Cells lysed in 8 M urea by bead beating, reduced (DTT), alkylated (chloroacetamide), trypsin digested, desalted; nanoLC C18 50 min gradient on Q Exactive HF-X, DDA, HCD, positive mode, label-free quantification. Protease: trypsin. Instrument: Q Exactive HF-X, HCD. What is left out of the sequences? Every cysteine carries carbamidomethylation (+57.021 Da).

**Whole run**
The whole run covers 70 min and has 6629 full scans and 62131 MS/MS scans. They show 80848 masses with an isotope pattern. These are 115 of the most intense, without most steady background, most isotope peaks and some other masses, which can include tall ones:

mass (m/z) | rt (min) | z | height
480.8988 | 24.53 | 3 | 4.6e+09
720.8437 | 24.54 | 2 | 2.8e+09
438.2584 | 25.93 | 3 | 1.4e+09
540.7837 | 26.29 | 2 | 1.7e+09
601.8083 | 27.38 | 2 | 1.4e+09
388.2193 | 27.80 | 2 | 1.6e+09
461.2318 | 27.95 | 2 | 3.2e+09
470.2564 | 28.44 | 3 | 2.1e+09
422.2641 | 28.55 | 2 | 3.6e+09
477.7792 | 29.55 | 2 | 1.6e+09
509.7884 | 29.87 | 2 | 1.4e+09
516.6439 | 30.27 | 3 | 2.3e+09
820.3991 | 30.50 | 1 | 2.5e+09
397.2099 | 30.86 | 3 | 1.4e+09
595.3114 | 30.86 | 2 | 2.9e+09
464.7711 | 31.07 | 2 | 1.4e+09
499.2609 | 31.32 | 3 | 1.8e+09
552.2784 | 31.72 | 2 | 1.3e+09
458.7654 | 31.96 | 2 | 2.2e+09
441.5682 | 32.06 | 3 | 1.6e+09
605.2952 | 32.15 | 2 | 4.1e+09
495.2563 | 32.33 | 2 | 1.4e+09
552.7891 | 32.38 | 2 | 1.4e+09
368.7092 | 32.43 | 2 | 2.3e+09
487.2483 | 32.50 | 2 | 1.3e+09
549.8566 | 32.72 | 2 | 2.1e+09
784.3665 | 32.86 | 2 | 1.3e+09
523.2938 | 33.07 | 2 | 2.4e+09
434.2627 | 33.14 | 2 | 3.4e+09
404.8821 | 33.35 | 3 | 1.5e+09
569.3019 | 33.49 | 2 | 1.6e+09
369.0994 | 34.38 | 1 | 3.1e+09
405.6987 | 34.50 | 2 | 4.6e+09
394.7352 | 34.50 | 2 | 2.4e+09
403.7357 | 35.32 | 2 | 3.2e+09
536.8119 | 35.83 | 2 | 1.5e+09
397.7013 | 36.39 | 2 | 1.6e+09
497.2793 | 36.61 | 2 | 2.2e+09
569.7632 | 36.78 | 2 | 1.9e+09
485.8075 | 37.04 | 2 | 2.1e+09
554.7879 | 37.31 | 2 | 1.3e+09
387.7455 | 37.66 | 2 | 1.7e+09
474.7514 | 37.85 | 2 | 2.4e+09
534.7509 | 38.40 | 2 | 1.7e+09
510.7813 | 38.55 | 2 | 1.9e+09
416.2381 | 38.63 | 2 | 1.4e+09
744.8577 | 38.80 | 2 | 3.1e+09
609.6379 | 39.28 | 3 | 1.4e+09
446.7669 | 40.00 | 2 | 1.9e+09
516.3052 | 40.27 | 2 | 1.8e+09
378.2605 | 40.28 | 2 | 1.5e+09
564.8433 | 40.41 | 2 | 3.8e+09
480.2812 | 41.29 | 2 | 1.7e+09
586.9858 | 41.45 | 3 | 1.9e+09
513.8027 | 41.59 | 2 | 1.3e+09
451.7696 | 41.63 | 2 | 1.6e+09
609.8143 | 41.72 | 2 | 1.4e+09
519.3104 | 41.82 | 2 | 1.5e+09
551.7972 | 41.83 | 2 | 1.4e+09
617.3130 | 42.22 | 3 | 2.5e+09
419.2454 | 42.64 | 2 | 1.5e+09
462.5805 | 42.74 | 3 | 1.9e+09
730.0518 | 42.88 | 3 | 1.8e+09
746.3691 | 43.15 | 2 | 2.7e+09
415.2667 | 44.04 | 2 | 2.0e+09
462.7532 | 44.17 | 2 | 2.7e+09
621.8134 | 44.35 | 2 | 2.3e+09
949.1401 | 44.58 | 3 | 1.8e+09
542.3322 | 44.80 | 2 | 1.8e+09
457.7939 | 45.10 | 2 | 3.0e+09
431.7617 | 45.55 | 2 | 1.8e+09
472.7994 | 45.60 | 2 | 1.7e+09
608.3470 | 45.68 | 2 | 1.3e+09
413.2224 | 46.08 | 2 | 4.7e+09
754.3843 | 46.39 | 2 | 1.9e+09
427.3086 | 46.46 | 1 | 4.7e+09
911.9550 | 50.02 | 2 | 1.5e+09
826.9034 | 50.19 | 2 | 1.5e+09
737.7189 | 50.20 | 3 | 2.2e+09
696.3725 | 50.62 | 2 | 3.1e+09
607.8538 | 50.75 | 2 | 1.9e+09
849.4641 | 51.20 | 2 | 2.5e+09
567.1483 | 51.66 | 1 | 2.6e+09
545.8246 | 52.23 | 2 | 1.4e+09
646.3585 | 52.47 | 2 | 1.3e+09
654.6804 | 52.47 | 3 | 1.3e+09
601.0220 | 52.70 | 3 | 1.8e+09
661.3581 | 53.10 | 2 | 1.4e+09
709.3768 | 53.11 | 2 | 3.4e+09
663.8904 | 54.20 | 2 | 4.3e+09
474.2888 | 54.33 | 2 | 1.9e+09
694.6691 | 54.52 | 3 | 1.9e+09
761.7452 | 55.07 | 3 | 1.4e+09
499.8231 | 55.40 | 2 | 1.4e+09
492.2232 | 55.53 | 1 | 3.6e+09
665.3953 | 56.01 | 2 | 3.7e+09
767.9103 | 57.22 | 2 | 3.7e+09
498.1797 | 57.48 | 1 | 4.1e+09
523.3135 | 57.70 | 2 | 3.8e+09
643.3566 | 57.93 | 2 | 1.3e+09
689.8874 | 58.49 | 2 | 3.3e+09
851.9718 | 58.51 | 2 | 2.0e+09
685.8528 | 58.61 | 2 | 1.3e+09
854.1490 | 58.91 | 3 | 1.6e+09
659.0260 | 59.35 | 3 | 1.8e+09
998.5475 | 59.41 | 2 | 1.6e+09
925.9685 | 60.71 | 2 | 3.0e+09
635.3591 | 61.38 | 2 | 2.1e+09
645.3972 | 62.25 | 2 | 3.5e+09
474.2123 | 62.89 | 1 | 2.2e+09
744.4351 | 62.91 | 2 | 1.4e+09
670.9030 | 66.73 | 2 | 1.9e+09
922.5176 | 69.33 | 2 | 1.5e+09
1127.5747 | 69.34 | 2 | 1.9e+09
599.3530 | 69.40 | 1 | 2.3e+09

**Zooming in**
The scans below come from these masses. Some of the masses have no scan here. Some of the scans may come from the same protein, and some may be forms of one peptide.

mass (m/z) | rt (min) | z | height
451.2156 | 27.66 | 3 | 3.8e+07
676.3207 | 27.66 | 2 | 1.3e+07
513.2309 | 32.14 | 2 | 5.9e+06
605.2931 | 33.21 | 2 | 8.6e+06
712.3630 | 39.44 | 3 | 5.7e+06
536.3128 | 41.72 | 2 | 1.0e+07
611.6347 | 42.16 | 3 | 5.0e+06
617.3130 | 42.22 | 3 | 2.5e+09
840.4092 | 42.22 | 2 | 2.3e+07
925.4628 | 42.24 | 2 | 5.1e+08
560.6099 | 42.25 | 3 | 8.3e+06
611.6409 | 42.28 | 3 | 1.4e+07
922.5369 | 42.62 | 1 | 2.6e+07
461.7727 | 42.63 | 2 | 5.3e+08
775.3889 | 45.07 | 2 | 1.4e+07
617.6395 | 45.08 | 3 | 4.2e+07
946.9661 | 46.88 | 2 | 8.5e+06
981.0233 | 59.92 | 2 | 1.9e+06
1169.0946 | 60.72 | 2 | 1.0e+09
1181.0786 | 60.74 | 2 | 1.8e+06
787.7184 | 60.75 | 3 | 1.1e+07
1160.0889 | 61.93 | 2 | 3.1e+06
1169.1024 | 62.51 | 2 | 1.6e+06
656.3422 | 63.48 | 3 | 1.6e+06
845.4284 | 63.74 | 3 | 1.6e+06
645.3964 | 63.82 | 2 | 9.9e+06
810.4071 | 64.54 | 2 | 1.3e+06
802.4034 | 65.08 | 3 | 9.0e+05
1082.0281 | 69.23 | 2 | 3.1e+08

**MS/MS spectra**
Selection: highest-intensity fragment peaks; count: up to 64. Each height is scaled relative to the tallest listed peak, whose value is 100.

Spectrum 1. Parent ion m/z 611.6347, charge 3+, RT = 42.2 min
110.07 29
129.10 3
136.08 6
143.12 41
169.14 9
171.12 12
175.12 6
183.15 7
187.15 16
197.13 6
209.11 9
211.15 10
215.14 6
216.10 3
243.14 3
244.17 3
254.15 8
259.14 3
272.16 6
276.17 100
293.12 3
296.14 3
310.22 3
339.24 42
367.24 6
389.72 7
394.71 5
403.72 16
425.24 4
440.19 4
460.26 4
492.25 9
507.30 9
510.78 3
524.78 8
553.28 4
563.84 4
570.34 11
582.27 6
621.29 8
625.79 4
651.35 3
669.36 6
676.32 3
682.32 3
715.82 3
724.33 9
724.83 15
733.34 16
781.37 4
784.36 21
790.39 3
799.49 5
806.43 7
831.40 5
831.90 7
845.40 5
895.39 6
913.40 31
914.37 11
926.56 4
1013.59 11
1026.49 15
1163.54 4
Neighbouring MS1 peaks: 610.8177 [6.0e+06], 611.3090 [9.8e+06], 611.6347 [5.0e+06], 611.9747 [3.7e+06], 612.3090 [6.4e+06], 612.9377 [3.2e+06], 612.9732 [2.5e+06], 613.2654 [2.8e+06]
Peptide call: GITIN[Ammonia-loss]TSHIEYETDTR
Estimated confidence: 75%
Next best: none
Peak assignments:
276.17	y2
143.12	a2
913.40	y7
110.07	Imm-H
784.36	y6
187.15	int IT-CO
724.83	y12(2+)
1026.49	y8
171.12	b2
492.25	y4
621.29	y5
254.15	b3-H2O
831.90	y14(2+)
582.27	y9(2+)
197.13	int IT-H2O
367.24	b4-H2O
175.12	y1
895.39	y7-H2O
272.16	b3
215.14	int IT
136.08	Imm-Y
425.24	int ITIN[Ammonia-loss]
625.79	y10(2+)
781.37	y13(2+)
1163.54	y9
243.14	int IE
244.17	a3
790.39	b8-NH3
676.32	y11(2+)
259.14	y2-NH3
293.12	int EY
715.82	y12-H2O(2+)

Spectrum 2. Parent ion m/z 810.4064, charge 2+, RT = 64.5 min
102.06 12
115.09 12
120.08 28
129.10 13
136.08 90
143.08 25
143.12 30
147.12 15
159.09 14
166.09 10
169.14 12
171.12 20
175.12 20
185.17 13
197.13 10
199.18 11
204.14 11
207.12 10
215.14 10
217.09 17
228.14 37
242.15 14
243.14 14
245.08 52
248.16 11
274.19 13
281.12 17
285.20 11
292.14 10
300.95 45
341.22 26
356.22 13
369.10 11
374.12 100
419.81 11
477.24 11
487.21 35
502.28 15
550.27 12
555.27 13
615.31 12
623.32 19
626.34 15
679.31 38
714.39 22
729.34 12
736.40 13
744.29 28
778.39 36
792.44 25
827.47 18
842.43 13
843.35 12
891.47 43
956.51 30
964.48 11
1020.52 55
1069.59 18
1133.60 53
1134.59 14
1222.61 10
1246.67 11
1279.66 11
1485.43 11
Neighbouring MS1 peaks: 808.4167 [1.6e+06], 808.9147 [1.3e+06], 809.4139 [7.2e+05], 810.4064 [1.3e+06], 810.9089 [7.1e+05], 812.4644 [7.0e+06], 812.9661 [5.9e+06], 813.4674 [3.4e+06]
Peptide call: DEELLELVEM[Oxidation]EVR
Estimated confidence: 70%
Next best: DEELIELVEM[Oxidation]EVR (prob. 30%)
I/L variants: identical fragment masses.
Peak assignments (top candidate):
374.12	b3
1020.52	y8
1133.60	y9
245.08	b2
891.47	y7
679.31	y5
778.39	y6
487.21	b4
956.51	y8-CH4SO
714.39	y6-CH4SO
175.12	y1
827.47	y7-CH4SO
217.09	a2
842.43	b7
274.19	y2
356.22	int ELL
550.27	y4
102.06	Imm-E
729.34	b6
615.31	y5-CH4SO

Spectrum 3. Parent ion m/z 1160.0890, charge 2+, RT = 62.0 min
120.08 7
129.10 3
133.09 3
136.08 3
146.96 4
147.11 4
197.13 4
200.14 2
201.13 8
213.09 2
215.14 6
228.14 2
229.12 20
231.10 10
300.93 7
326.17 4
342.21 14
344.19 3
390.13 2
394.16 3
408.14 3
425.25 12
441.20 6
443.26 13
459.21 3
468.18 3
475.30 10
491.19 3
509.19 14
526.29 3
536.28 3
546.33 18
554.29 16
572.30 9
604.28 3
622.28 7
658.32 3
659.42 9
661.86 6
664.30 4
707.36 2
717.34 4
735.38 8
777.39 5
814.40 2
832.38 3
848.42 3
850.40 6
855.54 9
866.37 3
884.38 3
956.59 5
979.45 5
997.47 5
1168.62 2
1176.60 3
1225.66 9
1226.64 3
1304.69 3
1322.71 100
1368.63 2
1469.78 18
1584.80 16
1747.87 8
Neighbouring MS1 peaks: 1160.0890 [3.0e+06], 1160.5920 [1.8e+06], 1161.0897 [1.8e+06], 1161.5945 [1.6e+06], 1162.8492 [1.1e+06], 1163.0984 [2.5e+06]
Peptide call: DLLTEYDFPGD[Dehydrated]DTPVIAGSALK
Estimated confidence: 45%
Next best: DLLTEYDFPGDD[Dehydrated]TPVIAGSALK (prob. 40%)
Positional isomers that this scan does not fully resolve.
Peak assignments (top candidate):
1322.71	y14
229.12	b2
1469.78	y15
546.33	y6
1584.80	y16
554.29	b5-H2O
342.21	b3
509.19	int TEYD
443.26	b4
425.25	b4-H2O
475.30	y5
231.10	int TE
659.42	y7
572.30	b5
855.54	y9
1225.66	y13
1747.87	y17
201.13	a2
120.08	Imm-F
661.86	y14(2+)
215.14	int LT
979.45	b8-H2O
997.47	b8
956.59	y10
147.11	y1
326.17	int LTE-H2O
197.13	int PV
129.10	y1-H2O
832.38	b7-H2O
394.16	int TEY
408.14	int EYD
136.08	Imm-Y
1304.69	y14-H2O
344.19	int LTE
468.18	int PGD[Dehydrated]DT
390.13	int EYD-H2O
213.09	int TE-H2O

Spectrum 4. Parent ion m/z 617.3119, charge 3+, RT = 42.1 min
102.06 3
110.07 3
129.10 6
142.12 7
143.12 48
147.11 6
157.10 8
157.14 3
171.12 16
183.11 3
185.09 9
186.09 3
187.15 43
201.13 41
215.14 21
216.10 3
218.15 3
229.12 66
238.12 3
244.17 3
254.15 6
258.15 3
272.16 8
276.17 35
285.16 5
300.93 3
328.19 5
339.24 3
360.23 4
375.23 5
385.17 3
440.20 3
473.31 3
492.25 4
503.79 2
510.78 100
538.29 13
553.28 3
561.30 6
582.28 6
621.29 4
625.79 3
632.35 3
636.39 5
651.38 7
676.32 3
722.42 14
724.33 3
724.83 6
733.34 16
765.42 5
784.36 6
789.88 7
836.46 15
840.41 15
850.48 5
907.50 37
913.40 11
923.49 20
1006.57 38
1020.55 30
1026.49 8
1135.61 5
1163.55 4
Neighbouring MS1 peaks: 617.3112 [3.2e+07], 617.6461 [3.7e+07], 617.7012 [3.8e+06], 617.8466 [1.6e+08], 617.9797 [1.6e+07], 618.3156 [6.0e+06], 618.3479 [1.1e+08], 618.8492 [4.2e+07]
Peptide call: GITINTSHIEYETDTR
Estimated confidence: 99%
Next best: none
Peak assignments:
143.12	a2
276.17	y2
733.34	y12(2+)
171.12	b2
840.41	y14(2+)
913.40	y7
1026.49	y8
272.16	b3
789.88	y13(2+)
784.36	y6
254.15	b3-H2O
582.28	y9(2+)
724.83	y12-NH3(2+)
621.29	y5
492.25	y4
1163.55	y9
625.79	y10(2+)
102.06	Imm-E
676.32	y11(2+)
110.07	Imm-H
724.33	y12-H2O(2+)
244.17	a3
440.20	int NTSH
Likely co-fragmented peptide: VEVGQAIYVEK, charge 2, m/z 617.85; its peaks: y1 147.11, b2 229.12, b3 328.19, y3 375.23, y4 538.29, y5 651.38, y6 722.42, y7 850.48, y8 907.50, y9 1006.57, y10 1135.61

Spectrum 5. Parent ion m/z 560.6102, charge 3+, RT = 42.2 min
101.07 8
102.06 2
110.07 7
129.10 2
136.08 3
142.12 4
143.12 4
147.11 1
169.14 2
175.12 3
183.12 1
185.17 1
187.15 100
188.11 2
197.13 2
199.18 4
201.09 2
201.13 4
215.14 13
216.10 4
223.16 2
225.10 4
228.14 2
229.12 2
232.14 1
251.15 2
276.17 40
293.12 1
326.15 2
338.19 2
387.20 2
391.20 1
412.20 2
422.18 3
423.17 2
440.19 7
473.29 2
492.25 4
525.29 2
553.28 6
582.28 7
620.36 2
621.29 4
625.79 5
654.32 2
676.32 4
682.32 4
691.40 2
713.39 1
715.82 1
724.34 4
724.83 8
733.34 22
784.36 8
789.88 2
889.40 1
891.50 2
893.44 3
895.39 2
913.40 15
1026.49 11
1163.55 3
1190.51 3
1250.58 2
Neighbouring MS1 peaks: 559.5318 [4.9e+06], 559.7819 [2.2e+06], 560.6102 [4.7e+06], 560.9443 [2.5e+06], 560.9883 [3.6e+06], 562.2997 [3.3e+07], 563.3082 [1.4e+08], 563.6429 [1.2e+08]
Compared with scan 4, this peptide measures about 170.11 Da lighter. The two peak together, so the shorter may have broken off the longer in the ion source. Shared peaks include scan 4's y7, y8, y9, y9(2+), y10(2+), y11(2+), y12(2+) and y13(2+).
Peptide call: TINTSHIEYETDTR
Estimated confidence: 99%
Next best: none
Peak assignments:
187.15	a2
276.17	y2
733.34	y12(2+)
913.40	y7
215.14	b2
1026.49	y8
784.36	y6
724.83	y12-NH3(2+)
440.19	int NTSH
582.28	y9(2+)
110.07	Imm-H
625.79	y10(2+)
492.25	y4
225.10	int SH
621.29	y5
724.34	y12-H2O(2+)
216.10	int NT
676.32	y11(2+)
175.12	y1
136.08	Imm-Y
1163.55	y9
1250.58	y10
188.11	int NT-CO
251.15	int HI
197.13	b2-H2O
326.15	int TSH
102.06	Imm-E
228.14	int IN
338.19	int SHI
789.88	y13(2+)
223.16	int HI-CO
895.39	y7-H2O
293.12	int EY
391.20	y3

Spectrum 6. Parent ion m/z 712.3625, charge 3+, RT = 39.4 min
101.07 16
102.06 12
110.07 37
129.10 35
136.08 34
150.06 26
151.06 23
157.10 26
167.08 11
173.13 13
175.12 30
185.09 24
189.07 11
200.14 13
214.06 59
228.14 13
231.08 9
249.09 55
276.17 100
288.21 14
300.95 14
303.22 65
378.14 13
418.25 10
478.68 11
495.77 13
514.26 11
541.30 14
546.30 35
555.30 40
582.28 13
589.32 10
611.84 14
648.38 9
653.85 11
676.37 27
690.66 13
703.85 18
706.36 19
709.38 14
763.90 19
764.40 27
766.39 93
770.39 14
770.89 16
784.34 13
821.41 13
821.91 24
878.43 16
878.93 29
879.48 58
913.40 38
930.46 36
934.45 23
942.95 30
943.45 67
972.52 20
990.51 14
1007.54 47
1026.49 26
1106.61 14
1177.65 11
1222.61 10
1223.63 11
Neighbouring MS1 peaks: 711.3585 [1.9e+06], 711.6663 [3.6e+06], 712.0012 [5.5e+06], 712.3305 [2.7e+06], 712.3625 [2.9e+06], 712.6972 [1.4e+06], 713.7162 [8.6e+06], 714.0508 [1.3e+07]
Against scan 4, the neutral mass is about 285.15 Da heavier. Shared peaks include scan 4's y2, y7, y8 and y9(2+).
Peptide call: ERGITINTSHIEYETDTR
Estimated confidence: 90%
Next best: none
Peak assignments:
276.17	y2
555.30	b10(2+)
913.40	y7
110.07	Imm-H
930.46	b16(2+)
546.30	b10-H2O(2+)
136.08	Imm-Y
175.12	y1
676.37	b12(2+)
1026.49	y8
972.52	b9
706.36	parent-H2O(3+)
611.84	b11(2+)
582.28	y9(2+)
102.06	a1

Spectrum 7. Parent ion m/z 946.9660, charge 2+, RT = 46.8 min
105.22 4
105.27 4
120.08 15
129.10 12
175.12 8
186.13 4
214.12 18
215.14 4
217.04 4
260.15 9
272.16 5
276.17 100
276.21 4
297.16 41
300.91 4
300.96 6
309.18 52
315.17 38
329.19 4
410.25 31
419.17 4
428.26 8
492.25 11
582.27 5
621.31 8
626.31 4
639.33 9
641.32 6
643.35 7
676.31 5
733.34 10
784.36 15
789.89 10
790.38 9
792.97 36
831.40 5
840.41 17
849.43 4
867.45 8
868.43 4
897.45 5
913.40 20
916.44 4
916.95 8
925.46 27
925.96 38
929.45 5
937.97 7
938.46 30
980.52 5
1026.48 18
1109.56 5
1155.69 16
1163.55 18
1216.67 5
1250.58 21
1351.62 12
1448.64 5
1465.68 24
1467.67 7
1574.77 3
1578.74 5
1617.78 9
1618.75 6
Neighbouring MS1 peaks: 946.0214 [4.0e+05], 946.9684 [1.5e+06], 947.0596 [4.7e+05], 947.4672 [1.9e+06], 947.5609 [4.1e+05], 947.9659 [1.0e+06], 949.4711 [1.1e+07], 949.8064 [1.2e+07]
Compared with scan 4, this peptide measures about 43.00 Da heavier. Recurring here: that scan's y7, y8, y9, y9(2+), y11(2+), y12(2+), y13(2+) and y14(2+). Shifted by that mass: scan 4's b2 to 214.12, b3 to 315.17.
Peptide call: [Carbamyl]-GITINTSHIEYETDTR
Estimated confidence: 75%
Next best: none
Peak assignments:
276.17	y2
297.16	b3-H2O
315.17	b3
410.25	b4-H2O
938.46	parent-NH3(2+)
1465.68	y12
1250.58	y10
913.40	y7
1163.55	y9
214.12	b2
1026.48	y8
840.41	y14(2+)
784.36	y6
1351.62	y11
492.25	y4
789.89	y13(2+)
733.34	y12(2+)
1617.78	b14
175.12	y1
428.26	b4
867.45	b8
643.35	b6
1448.64	y12-NH3
1578.74	y13
582.27	y9(2+)
676.31	y11(2+)
980.52	b9
831.40	y14-H2O(2+)
1109.56	b10
329.19	int TIN
215.14	int IT
849.43	b8-H2O
186.13	a2

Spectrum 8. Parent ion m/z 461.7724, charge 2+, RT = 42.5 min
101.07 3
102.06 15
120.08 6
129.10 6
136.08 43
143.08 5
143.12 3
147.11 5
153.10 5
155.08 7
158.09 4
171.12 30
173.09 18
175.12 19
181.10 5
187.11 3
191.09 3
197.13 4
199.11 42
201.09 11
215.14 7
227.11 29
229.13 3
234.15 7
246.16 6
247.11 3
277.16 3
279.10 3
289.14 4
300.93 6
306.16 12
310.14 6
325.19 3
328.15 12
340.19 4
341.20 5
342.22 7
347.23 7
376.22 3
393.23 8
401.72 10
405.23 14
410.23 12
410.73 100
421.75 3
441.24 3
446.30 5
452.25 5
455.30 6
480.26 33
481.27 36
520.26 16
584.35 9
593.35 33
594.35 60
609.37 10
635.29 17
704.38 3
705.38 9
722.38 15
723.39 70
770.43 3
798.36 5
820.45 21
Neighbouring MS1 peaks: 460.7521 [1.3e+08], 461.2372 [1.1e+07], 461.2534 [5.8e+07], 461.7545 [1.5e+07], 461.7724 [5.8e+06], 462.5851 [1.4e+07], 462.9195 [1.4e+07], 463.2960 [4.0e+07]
Peptide call: AEIYVLSK
Estimated confidence: 90%
Next best: none
Peak assignments:
136.08	Imm-Y
173.09	a2
102.06	Imm-E
201.09	b2
609.37	y5
347.23	y3
234.15	y2
215.14	y4-NH3(2+)
129.10	y1-H2O
147.11	y1
446.30	y4
Likely co-fragmented peptide: TPELSFAR, charge 2, m/z 460.75; its peaks: y1 175.12, b2 199.11, y2 246.16, b3 328.15, y3 393.23, b4 441.24, y4 480.26, y5 593.35

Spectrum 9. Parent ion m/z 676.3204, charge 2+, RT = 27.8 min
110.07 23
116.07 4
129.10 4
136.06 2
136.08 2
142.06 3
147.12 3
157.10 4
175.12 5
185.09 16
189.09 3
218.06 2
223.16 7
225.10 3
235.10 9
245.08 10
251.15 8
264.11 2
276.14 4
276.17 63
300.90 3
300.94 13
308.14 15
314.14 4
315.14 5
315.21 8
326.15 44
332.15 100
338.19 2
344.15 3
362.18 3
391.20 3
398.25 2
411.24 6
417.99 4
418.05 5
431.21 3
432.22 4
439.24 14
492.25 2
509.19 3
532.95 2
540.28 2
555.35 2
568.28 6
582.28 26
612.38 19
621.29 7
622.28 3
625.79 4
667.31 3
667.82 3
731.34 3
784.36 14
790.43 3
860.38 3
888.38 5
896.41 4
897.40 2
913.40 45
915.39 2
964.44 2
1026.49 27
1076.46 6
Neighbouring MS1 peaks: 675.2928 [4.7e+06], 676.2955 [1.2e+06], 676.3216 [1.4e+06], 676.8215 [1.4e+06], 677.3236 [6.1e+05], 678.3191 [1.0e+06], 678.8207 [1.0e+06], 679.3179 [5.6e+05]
Relative to scan 5, the neutral mass is about 328.18 Da lighter. Shared peaks include scan 5's y3, y4, y5, y6, y7, y8, y9(2+) and y10(2+).
Peptide call: TSHIEYETDTR
Estimated confidence: 99%
Next best: none
Peak assignments:
276.17	y2
913.40	y7
326.15	b3
1026.49	y8
582.28	y9(2+)
110.07	Imm-H
308.14	b3-H2O
784.36	y6
439.24	b4
251.15	int HI
223.16	int HI-CO
621.29	y5
568.28	b5
411.24	a4
1076.46	b9
175.12	y1
625.79	y10(2+)
189.09	b2
225.10	int SH
731.34	b6
667.82	parent-H2O(2+) iso1
860.38	b7
667.31	parent-H2O(2+)
391.20	y3
509.19	int YETD
540.28	a5
492.25	y4
338.19	int SHI
136.08	Imm-Y

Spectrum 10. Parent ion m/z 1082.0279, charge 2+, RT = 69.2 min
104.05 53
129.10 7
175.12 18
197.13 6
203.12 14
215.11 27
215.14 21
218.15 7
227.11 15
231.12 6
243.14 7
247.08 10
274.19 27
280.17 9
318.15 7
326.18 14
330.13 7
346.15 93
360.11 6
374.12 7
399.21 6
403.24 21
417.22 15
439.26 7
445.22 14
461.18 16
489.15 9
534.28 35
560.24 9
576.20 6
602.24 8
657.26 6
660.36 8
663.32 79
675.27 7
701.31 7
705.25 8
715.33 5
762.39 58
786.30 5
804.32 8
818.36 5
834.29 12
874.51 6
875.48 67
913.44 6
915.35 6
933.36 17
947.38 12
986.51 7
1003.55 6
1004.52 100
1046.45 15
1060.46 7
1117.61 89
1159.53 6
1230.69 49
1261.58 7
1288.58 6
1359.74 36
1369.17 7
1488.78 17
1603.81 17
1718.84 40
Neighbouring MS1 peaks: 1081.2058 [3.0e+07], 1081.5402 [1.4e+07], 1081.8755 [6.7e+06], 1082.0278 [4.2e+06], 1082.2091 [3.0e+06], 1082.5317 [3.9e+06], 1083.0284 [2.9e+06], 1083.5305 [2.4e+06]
Peptide call: VDMVDDEELLELVEMEVR
Estimated confidence: 99%
Next best: none
Peak assignments:
1004.52	y8
346.15	b3
1117.61	y9
663.32	y5
875.48	y7
762.39	y6
104.05	Imm-M
1230.69	y10
1718.84	y14
1359.74	y11
534.28	y4
274.19	y2
215.11	b2
403.24	y3
215.14	int EL-CO
175.12	y1
1488.78	y12
1603.81	y13
933.36	b8
461.18	int DMVD
417.22	a4
1046.45	b9
203.12	int MV-CO
445.22	b4
247.08	int DM
489.15	int DDEE
560.24	b5
804.32	b7
675.27	b6
986.51	y8-H2O
243.14	int EL
318.15	a3
330.13	int VDD
374.12	int DEE
915.35	b8-H2O
1159.53	b10
231.12	int MV
360.11	int DDE
657.26	b6-H2O
1288.58	b11

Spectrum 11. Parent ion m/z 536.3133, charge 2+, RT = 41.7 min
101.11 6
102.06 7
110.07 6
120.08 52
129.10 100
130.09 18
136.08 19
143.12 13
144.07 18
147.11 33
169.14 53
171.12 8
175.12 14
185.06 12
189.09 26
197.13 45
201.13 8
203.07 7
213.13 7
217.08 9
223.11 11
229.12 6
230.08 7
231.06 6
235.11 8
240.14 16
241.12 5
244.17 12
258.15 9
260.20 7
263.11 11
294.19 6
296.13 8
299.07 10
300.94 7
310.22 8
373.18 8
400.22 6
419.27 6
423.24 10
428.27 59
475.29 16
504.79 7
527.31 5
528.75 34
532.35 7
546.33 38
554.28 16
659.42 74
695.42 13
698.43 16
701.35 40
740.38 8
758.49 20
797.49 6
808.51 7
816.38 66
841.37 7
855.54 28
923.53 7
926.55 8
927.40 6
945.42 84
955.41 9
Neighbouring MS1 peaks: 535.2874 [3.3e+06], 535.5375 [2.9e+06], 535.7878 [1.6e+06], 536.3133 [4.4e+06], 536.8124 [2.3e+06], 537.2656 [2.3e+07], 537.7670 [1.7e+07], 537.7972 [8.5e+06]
Peptide call: DTPVIAGSALK
Estimated confidence: 99%
Next best: none
Peak assignments:
129.10	y1-H2O
659.42	y7
428.27	y9(2+)
546.33	y6
147.11	y1
855.54	y9
189.09	a2
758.49	y8
130.09	y1-NH3
475.29	y5
217.08	b2
310.22	int PVI
296.13	b3-H2O
260.20	y2
101.11	Imm-K
419.27	y9-H2O(2+)
527.31	parent-H2O(2+)

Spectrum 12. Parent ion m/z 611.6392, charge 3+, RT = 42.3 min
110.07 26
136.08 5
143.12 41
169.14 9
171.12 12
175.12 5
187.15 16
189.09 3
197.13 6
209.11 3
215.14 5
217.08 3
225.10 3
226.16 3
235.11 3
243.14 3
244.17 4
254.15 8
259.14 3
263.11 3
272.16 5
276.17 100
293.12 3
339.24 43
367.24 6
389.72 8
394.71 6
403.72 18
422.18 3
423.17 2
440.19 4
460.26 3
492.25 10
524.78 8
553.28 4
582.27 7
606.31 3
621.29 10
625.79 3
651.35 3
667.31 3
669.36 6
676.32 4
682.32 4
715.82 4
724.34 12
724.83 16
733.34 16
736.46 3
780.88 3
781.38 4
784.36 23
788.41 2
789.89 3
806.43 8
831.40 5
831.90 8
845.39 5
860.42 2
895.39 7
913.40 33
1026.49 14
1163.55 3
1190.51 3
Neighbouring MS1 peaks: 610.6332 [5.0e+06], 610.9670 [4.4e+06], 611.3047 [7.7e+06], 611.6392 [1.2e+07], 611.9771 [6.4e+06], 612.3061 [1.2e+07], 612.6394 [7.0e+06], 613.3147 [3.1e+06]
Against scan 4, the neutral mass is about 17.02 Da lighter. Shared peaks include scan 4's y4, y5, y6, y7, y8, y9, y10(2+) and y11(2+). Shifted by that mass, divided by the ion's charge: scan 4's y12(2+) to 724.83, y13(2+) to 781.38, y14(2+) to 831.90.
Peptide call: GITIN[Ammonia-loss]TSHIEYETDTR
Estimated confidence: 75%
Next best: none
Peak assignments:
276.17	y2
143.12	a2
913.40	y7
110.07	Imm-H
784.36	y6
187.15	int IT-CO
724.83	y12(2+)
1026.49	y8
171.12	b2
621.29	y5
492.25	y4
831.90	y14(2+)
254.15	b3-H2O
895.39	y7-H2O
197.13	int IT-H2O
367.24	b4-H2O
175.12	y1
272.16	b3
215.14	int IT
136.08	Imm-Y
244.17	a3
781.38	y13(2+)
676.32	y11(2+)
715.82	y12-H2O(2+)
1163.55	y9
625.79	y10(2+)
189.09	int TS
243.14	int IE
293.12	int EY
217.08	int TD
225.10	int SH
259.14	y2-NH3
667.31	y11-H2O(2+)
423.17	int N[Ammonia-loss]TSH

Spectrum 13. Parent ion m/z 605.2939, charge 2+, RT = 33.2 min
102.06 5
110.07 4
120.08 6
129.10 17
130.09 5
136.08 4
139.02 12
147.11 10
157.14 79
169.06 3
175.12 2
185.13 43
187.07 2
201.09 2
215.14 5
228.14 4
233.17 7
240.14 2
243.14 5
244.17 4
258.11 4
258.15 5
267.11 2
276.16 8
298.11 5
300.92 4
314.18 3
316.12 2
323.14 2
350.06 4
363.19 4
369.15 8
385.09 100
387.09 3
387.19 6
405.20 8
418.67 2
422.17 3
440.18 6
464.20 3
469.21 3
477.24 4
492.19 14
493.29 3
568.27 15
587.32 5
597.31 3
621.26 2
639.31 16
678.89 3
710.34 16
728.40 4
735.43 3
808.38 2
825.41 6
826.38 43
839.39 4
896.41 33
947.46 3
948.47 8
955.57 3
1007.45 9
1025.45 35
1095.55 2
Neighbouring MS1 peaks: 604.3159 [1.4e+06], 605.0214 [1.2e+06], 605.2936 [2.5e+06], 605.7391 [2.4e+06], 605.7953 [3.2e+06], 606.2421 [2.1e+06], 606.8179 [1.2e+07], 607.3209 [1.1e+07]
Peptide call: ALEGEAAYEEK
Estimated confidence: 99%
Next best: none
Peak assignments:
157.14	a2
185.13	b2
1025.45	y9
896.41	y8
129.10	y1-H2O
710.34	y6
639.31	y5
568.27	y4
147.11	y1
1007.45	y9-H2O
276.16	y2
405.20	y3
387.19	y3-H2O
298.11	int EGE-H2O
102.06	Imm-E
258.15	y2-H2O
243.14	int LE
130.09	y1-NH3
215.14	int LE-CO
136.08	Imm-Y
839.39	y7
258.11	int GEA
314.18	b3
169.06	int EG-H2O
187.07	int EG
201.09	int EA
316.12	int EGE

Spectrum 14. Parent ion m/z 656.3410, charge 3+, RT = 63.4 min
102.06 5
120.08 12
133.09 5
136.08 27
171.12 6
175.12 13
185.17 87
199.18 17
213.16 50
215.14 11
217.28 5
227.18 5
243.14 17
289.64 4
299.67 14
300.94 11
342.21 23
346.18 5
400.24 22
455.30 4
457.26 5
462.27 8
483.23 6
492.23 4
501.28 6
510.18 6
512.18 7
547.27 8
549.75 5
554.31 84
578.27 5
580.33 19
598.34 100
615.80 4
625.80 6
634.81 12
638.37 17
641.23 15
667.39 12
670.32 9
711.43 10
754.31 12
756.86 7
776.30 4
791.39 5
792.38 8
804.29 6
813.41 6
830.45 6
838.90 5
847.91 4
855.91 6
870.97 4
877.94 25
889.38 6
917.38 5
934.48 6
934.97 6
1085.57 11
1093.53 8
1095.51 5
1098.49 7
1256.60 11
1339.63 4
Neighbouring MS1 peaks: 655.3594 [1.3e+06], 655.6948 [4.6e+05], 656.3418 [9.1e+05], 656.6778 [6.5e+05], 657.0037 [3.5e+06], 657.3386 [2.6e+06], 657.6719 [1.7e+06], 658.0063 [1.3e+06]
Peptide call: VLELMAAVDEYIPTPQR with a sodium ion in place of a proton (+21.982 Da); the site is not settled
Estimated confidence: 90%
Next best: none
Peak assignments:
598.34	y5
185.17	a2
213.16	b2
136.08	Imm-Y
877.94	y15(2+)
342.21	b3
400.24	y3
580.33	y5-H2O
243.14	int LE
299.67	y5(2+)
175.12	y1
215.14	int LE-CO
1256.60	b11
711.43	y6
1093.53	b10
756.86	y13(2+)
813.41	y14(2+)
171.12	int AV
934.48	y16(2+)
501.28	y4
102.06	Imm-E
455.30	b4

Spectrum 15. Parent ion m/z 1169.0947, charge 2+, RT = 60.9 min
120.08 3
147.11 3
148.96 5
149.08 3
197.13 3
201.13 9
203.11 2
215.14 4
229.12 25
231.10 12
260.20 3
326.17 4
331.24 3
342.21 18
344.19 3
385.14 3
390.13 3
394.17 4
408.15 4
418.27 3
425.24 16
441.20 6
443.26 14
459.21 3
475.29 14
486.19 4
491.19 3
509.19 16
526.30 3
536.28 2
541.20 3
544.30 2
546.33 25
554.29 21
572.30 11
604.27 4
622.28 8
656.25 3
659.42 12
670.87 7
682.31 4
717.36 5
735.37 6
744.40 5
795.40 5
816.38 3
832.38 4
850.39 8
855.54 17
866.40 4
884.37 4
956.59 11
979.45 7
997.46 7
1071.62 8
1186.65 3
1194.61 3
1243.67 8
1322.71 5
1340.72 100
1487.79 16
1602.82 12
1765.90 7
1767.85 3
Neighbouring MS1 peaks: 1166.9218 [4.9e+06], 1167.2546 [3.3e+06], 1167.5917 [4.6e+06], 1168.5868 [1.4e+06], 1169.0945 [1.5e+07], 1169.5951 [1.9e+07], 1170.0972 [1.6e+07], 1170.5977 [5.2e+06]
Relative to scan 11, the neutral mass is about 1265.56 Da heavier. Recurring here: scan 11's y1, y2, y5, y6, y7 and y9.
Peptide call: DLLTEYDFPGDDTPVIAGSALK
Estimated confidence: 99%
Next best: none
Peak assignments:
1340.72	y14
546.33	y6
229.12	b2
554.29	b5-H2O
342.21	b3
855.54	y9
509.19	int TEYD
1487.79	y15
425.24	b4-H2O
475.29	y5
443.26	b4
1602.82	y16
231.10	int TE
659.42	y7
572.30	b5
956.59	y10
201.13	a2
850.39	b7
1071.62	y11
1243.67	y13
670.87	y14(2+)
979.45	b8-H2O
997.46	b8
1765.90	y17
735.37	b6
717.36	b6-H2O
1322.71	y14-H2O
744.40	y15(2+)
215.14	int LT
326.17	int LTE-H2O
832.38	b7-H2O
408.15	int EYD
394.17	int TEY
486.19	int PGDDT
331.24	y3
197.13	int PV
260.20	y2
344.19	int LTE
390.13	int EYD-H2O
147.11	y1
120.08	Imm-F
1186.65	y12
385.14	int PGDD
418.27	y4
544.30	a5
203.11	int TE-CO

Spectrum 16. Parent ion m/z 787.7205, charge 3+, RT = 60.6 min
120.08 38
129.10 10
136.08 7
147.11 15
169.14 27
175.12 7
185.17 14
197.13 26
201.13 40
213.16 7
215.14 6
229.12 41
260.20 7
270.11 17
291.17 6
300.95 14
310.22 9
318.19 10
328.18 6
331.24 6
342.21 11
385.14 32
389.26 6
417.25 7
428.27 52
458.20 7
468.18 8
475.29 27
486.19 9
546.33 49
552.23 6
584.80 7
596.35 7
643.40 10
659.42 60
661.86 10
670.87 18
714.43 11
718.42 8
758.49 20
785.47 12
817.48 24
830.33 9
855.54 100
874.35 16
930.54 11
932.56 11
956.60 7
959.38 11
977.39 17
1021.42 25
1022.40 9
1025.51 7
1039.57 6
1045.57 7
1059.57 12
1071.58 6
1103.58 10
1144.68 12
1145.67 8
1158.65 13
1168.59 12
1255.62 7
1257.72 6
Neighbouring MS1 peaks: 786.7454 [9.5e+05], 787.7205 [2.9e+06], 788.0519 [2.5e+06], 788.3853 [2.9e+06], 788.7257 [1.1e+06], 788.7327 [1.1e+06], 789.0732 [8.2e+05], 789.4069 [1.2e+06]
Compared with scan 15, the neutral mass is about 23.96 Da heavier. Recurring here: that scan's y1, y2, y3, y5, y6, y7, y9 and y14(2+). Shifted by that mass: that scan's b7 to 874.35, b8 to 1021.42.
Peptide call: DLLTEYDFPGDDTPVIAGSALK with an aluminium ion in place of three protons (+23.958 Da); the site is not settled
Estimated confidence: 90%
Next best: none
Peak assignments:
855.54	y9
659.42	y7
428.27	y9(2+)
546.33	y6
229.12	b2
201.13	a2
120.08	Imm-F
385.14	int PGDD
169.14	int PV-CO
475.29	y5
197.13	int PV
1021.42	b8
758.49	y8
670.87	y14(2+)
270.11	int PGD
874.35	b7
147.11	y1
185.17	int VI-CO
342.21	b3
129.10	y1-H2O
661.86	y14-H2O(2+)
310.22	int PVI
486.19	int PGDDT
136.08	Imm-Y
213.16	int VI
260.20	y2
331.24	y3
215.14	int LT

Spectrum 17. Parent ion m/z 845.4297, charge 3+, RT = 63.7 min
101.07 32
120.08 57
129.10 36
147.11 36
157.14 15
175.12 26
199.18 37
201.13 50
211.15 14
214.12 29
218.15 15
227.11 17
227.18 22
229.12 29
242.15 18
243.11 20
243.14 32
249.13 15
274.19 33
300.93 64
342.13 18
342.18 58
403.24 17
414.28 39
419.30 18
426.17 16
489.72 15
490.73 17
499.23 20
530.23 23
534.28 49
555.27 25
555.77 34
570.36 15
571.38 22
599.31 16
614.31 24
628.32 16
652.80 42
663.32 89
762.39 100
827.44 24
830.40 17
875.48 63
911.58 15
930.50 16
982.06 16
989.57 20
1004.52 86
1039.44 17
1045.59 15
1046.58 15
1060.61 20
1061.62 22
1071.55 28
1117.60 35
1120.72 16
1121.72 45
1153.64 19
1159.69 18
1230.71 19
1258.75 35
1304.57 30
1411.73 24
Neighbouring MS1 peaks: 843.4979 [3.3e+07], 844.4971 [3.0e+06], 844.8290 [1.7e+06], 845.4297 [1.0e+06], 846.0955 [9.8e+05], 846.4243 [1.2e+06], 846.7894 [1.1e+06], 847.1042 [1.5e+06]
Against scan 10, this peptide measures about 371.23 Da heavier. Recurring here: that scan's y2, y3, y4, y5, y6, y7, y8 and y9. Shifted by that mass: that scan's b8 to 1304.57 (b11 here).
Peptide call: LNKVDM[Oxidation]VDDEELLELVEMEVR
Estimated confidence: 99%
Next best: none
Peak assignments:
762.39	y6
663.32	y5
1004.52	y8
875.48	y7
534.28	y4
652.80	b11(2+)
1117.60	y9
274.19	y2
1304.57	b11
175.12	y1
830.40	b14(2+)
403.24	y3

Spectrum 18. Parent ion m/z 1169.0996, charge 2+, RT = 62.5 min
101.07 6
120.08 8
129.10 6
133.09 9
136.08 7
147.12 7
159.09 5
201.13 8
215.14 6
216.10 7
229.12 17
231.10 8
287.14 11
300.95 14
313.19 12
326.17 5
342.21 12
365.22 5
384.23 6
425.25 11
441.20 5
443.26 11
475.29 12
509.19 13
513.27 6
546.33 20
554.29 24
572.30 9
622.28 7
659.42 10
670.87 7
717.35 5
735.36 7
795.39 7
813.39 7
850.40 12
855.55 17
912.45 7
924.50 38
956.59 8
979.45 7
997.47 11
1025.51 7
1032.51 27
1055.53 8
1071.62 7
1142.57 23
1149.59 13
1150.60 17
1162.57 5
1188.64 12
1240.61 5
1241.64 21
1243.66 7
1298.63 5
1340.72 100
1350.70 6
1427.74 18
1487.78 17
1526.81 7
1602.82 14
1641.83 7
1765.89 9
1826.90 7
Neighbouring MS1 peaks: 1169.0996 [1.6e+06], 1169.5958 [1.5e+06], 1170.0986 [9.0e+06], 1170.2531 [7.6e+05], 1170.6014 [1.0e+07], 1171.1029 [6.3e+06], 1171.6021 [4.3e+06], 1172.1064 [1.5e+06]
Same precursor as scan 15, but 2 min later. Shared peaks include scan 15's y10, y11, y13, y14, y14(2+), y15, y16 and y17.
Peptide call: DLLTEYDFPGDDTPVIAGSALK
Estimated confidence: 99%
Next best: none
Peak assignments:
1340.72	y14
554.29	b5-H2O
546.33	y6
229.12	b2
1487.78	y15
855.55	y9
1602.82	y16
509.19	int TEYD
850.40	b7
475.29	y5
342.21	b3
287.14	int AGSA
997.47	b8
425.25	b4-H2O
443.26	b4
659.42	y7
1765.89	y17
572.30	b5
201.13	a2
231.10	int TE
120.08	Imm-F
956.59	y10
216.10	int AGS
1071.62	y11
1243.66	y13
735.36	b6
147.12	y1
136.08	Imm-Y
670.87	y14(2+)
979.45	b8-H2O
129.10	y1-H2O
215.14	int LT
717.35	b6-H2O

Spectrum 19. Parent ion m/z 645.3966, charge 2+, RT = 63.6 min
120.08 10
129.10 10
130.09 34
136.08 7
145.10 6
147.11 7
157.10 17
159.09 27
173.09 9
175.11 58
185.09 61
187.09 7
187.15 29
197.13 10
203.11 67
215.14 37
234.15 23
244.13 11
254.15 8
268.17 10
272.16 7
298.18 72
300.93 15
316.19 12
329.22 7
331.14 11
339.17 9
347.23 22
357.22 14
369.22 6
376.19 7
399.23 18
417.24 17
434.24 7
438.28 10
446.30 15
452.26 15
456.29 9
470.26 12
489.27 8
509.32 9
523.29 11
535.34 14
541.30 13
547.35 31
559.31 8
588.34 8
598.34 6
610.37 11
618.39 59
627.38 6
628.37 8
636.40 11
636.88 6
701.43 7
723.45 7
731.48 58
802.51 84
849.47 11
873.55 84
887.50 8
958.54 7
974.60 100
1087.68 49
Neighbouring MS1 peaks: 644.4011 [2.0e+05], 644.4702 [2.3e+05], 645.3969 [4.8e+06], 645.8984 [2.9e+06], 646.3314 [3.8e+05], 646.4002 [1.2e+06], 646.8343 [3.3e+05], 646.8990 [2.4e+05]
Peptide call: TTLTAAIATVLSK
Estimated confidence: 99%
Next best: none
Peak assignments:
974.60	y10
873.55	y9
802.51	y8
298.18	b3-H2O
203.11	b2
185.09	b2-H2O
618.39	y6
731.48	y7
175.11	a2
1087.68	y11
215.14	int TL
130.09	y1-NH3
547.35	y5
187.15	int TL-CO
234.15	y2
347.23	y3
399.23	b4-H2O
417.24	b4
446.30	y4
535.34	y11-H2O(2+)
357.22	int LTAA
541.30	b6-H2O
316.19	b3
470.26	b5-H2O
636.40	parent-H2O(2+)
244.13	int TAA
129.10	y1-H2O
197.13	int TL-H2O
173.09	int TA
559.31	b6
254.15	int ATV-H2O
147.11	y1
329.22	y3-H2O
272.16	int ATV
636.88	parent-NH3(2+)
145.10	int TA-CO

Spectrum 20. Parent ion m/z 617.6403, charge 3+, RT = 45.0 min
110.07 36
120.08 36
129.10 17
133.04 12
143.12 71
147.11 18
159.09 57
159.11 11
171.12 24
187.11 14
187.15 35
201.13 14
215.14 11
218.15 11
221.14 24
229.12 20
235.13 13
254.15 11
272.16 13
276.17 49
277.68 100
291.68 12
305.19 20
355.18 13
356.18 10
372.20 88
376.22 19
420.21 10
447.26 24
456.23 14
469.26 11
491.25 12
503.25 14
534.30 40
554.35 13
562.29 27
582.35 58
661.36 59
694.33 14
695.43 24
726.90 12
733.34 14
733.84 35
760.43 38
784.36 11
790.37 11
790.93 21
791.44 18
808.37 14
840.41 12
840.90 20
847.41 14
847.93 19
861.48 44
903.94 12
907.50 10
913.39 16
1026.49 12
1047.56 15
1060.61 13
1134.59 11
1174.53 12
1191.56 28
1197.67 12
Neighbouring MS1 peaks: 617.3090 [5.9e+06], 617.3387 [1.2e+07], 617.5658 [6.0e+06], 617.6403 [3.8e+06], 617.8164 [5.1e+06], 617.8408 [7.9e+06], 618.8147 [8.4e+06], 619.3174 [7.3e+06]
Relative to scan 4, the neutral mass is about 0.99 Da heavier. The peaks in common include that scan's b2, b3, y2, y6 and y8. Shifted by that mass, divided by the ion's charge: that scan's y12(2+) to 733.84, y13(2+) to 790.37, y14(2+) to 840.90.
Peptide call: GITIN[Deamidated]TSHIEYETDTR
Estimated confidence: 80%
Next best: none
Peak assignments:
143.12	a2
276.17	y2
110.07	Imm-H
733.84	y12(2+)
171.12	b2
840.90	y14(2+)
272.16	b3
1026.49	y8
790.37	y13(2+)
784.36	y6
254.15	b3-H2O

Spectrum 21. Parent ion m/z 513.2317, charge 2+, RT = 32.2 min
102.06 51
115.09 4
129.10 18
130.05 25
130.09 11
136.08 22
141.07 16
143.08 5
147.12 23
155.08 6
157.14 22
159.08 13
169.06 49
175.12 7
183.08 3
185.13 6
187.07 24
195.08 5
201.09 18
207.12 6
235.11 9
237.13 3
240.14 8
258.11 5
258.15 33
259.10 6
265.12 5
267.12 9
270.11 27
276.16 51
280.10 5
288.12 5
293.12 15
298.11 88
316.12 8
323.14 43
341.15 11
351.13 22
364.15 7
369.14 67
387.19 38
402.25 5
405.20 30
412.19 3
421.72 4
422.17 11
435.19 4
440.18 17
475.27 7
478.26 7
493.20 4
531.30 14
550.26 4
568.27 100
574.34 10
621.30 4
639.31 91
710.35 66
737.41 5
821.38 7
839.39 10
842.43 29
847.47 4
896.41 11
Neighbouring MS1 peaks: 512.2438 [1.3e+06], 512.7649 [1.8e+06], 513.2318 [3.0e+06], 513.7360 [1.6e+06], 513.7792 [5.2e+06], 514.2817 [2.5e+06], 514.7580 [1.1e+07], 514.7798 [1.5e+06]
Compared with scan 13, this peptide measures about 184.12 Da lighter. The peaks in common include that scan's y1, y2, y3, y4, y5, y6, y7 and y8.
Peptide call: EGEAAYEEK
Estimated confidence: 99%
Next best: none
Peak assignments:
568.27	y4
639.31	y5
298.11	b3-H2O
369.14	b4-H2O
710.35	y6
276.16	y2
102.06	a1
169.06	b2-H2O
387.19	y3-H2O
258.15	y2-H2O
405.20	y3
187.07	b2
147.12	y1
136.08	Imm-Y
201.09	int EA
129.10	y1-H2O
440.18	b5-H2O
293.12	int YE
159.08	a2
896.41	y8
130.09	y1-NH3
839.39	y7
235.11	int AY
316.12	b3
364.15	int AYE
821.38	y7-H2O
207.12	int AY-CO
259.10	int EE
265.12	int YE-CO
143.08	int AA
258.11	int GEA
288.12	a3
493.20	int AYEE
550.26	y4-H2O
115.09	int AA-CO
435.19	int EAAY
621.30	y5-H2O
183.08	int EA-H2O

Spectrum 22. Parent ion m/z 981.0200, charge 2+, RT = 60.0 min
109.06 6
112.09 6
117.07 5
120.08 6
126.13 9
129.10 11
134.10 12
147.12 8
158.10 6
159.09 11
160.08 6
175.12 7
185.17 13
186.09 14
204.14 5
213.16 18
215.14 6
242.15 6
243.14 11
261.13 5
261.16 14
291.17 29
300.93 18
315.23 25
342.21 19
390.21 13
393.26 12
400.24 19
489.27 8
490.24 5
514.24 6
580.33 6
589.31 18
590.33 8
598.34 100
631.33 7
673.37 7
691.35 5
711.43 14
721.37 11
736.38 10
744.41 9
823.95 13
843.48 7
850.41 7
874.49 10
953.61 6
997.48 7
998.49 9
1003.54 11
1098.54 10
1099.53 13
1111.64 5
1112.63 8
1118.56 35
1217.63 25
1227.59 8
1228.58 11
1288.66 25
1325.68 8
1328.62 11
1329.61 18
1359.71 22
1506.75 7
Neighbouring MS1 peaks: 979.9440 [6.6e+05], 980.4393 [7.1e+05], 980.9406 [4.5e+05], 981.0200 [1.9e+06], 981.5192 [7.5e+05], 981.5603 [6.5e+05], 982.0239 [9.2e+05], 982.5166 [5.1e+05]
Relative to scan 14, the neutral mass is about 5.98 Da lighter. Shared peaks include scan 14's b2, b3, y1, y3, y5 and y6.
Peptide call: VLELM[Oxidation]AAVDEYIPTPQR
Estimated confidence: 99%
Next best: none
Peak assignments:
598.34	y5
1118.56	y9
1217.63	y10
1288.66	y11
1359.71	y12
400.24	y3
342.21	b3
213.16	b2
711.43	y6
185.17	a2
1003.54	y8
243.14	int LE
874.49	y7
744.41	b7
1506.75	y13
843.48	b8
175.12	y1
673.37	b6
580.33	y5-H2O
215.14	int LE-CO
158.10	y1-NH3
242.15	int AAV
112.09	Imm-R-NH3
261.13	int LM[Oxidation]

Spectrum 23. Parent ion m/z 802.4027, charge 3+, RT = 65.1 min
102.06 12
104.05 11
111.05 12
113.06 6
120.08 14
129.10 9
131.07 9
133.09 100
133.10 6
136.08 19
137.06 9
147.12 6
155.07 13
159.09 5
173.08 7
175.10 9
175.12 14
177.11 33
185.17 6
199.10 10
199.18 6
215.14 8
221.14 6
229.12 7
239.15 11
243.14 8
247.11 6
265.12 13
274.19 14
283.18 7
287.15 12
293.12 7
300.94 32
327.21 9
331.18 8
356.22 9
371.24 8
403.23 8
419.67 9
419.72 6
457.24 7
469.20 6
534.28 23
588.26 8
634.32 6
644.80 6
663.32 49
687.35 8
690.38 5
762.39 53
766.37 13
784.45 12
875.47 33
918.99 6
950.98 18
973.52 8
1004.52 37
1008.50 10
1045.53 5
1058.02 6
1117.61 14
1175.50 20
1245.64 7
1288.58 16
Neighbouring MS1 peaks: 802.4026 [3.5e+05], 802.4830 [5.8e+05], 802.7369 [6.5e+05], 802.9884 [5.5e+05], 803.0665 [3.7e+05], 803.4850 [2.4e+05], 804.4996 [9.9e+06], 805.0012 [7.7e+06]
Relative to scan 10, this peptide measures about 242.15 Da heavier. Shared peaks include that scan's y2, y3, y4, y5, y6, y7, y8 and y9. Shifted by that mass: that scan's b2 to 457.24 (b4 here), b4 to 687.35 (b6 here), b8 to 1175.50 (b10 here), b9 to 1288.58 (b11 here).
Peptide call: NKVDMVDDEELLELVEMEVR
Estimated confidence: 99%
Next best: none
Peak assignments:
762.39	y6
663.32	y5
1004.52	y8
875.47	y7
534.28	y4
1175.50	b10
1288.58	b11
175.12	y1
274.19	y2
1117.61	y9
102.06	Imm-E
104.05	Imm-M
356.22	int ELL
687.35	b6
588.26	b10(2+)
403.23	y3
229.12	b4(2+)
457.24	b4
644.80	b11(2+)

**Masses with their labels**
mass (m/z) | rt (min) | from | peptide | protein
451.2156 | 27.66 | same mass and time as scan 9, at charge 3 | TSHIEYETDTR | tuf
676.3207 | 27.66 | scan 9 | TSHIEYETDTR | tuf
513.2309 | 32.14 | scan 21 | EGEAAYEEK | tuf
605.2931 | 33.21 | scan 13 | ALEGEAAYEEK | tuf
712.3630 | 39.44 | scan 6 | ERGITINTSHIEYETDTR | tuf
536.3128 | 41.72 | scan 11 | DTPVIAGSALK | tuf
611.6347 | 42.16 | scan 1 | GITIN[Ammonia-loss]TSHIEYETDTR (uncertain) | tuf, if the peptide is right
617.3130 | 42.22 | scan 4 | GITINTSHIEYETDTR | tuf
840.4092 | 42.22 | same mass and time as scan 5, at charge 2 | TINTSHIEYETDTR | tuf
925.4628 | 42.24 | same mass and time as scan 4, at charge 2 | GITINTSHIEYETDTR | tuf
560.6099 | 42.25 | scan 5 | TINTSHIEYETDTR | tuf
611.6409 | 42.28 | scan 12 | GITIN[Ammonia-loss]TSHIEYETDTR (uncertain) | tuf, if the peptide is right
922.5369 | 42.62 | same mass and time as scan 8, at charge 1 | AEIYVLSK | a variant or close relative of tuf
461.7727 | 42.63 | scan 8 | AEIYVLSK | a variant or close relative of tuf
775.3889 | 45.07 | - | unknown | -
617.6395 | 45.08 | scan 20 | GITIN[Deamidated]TSHIEYETDTR (uncertain) | tuf, if the peptide is right
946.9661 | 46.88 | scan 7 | [Carbamyl]-GITINTSHIEYETDTR (uncertain) | tuf, if the peptide is right
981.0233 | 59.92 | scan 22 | VLELM[Oxidation]AAVDEYIPTPQR | tuf
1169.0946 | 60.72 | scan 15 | DLLTEYDFPGDDTPVIAGSALK | tuf
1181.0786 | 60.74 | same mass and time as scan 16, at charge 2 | DLLTEYDFPGDDTPVIAGSALK with an aluminium ion in place of three protons (+23.958 Da) (unlocalised) | tuf
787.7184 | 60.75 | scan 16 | DLLTEYDFPGDDTPVIAGSALK with an aluminium ion in place of three protons (+23.958 Da) (unlocalised) | tuf
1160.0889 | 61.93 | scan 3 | DLLTEYDFPGD[Dehydrated]DTPVIAGSALK (site uncertain) | tuf
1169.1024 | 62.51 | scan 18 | DLLTEYDFPGDDTPVIAGSALK | tuf
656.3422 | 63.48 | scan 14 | VLELMAAVDEYIPTPQR plus a sodium ion in place of a proton (+21.982 Da), site not determined | tuf
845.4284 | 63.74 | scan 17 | LNKVDM[Oxidation]VDDEELLELVEMEVR | tuf
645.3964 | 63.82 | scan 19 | TTLTAAIATVLSK | tuf
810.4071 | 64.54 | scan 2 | DEELLELVEM[Oxidation]EVR (I or L uncertain) | tuf
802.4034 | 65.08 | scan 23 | NKVDMVDDEELLELVEMEVR | tuf
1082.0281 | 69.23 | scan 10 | VDMVDDEELLELVEMEVR | tuf

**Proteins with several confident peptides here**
- Scans 2, 3, 4, 5, 6, 8, 9, 10, 11, 13, 14, 15, 16, 17, 18, 19, 21, 22 and 23: 15 peptides of Elongation factor Tu (tuf, A0AAW9K5J9) or of its close relatives. Scans 1, 7, 12 and 20 may belong here too.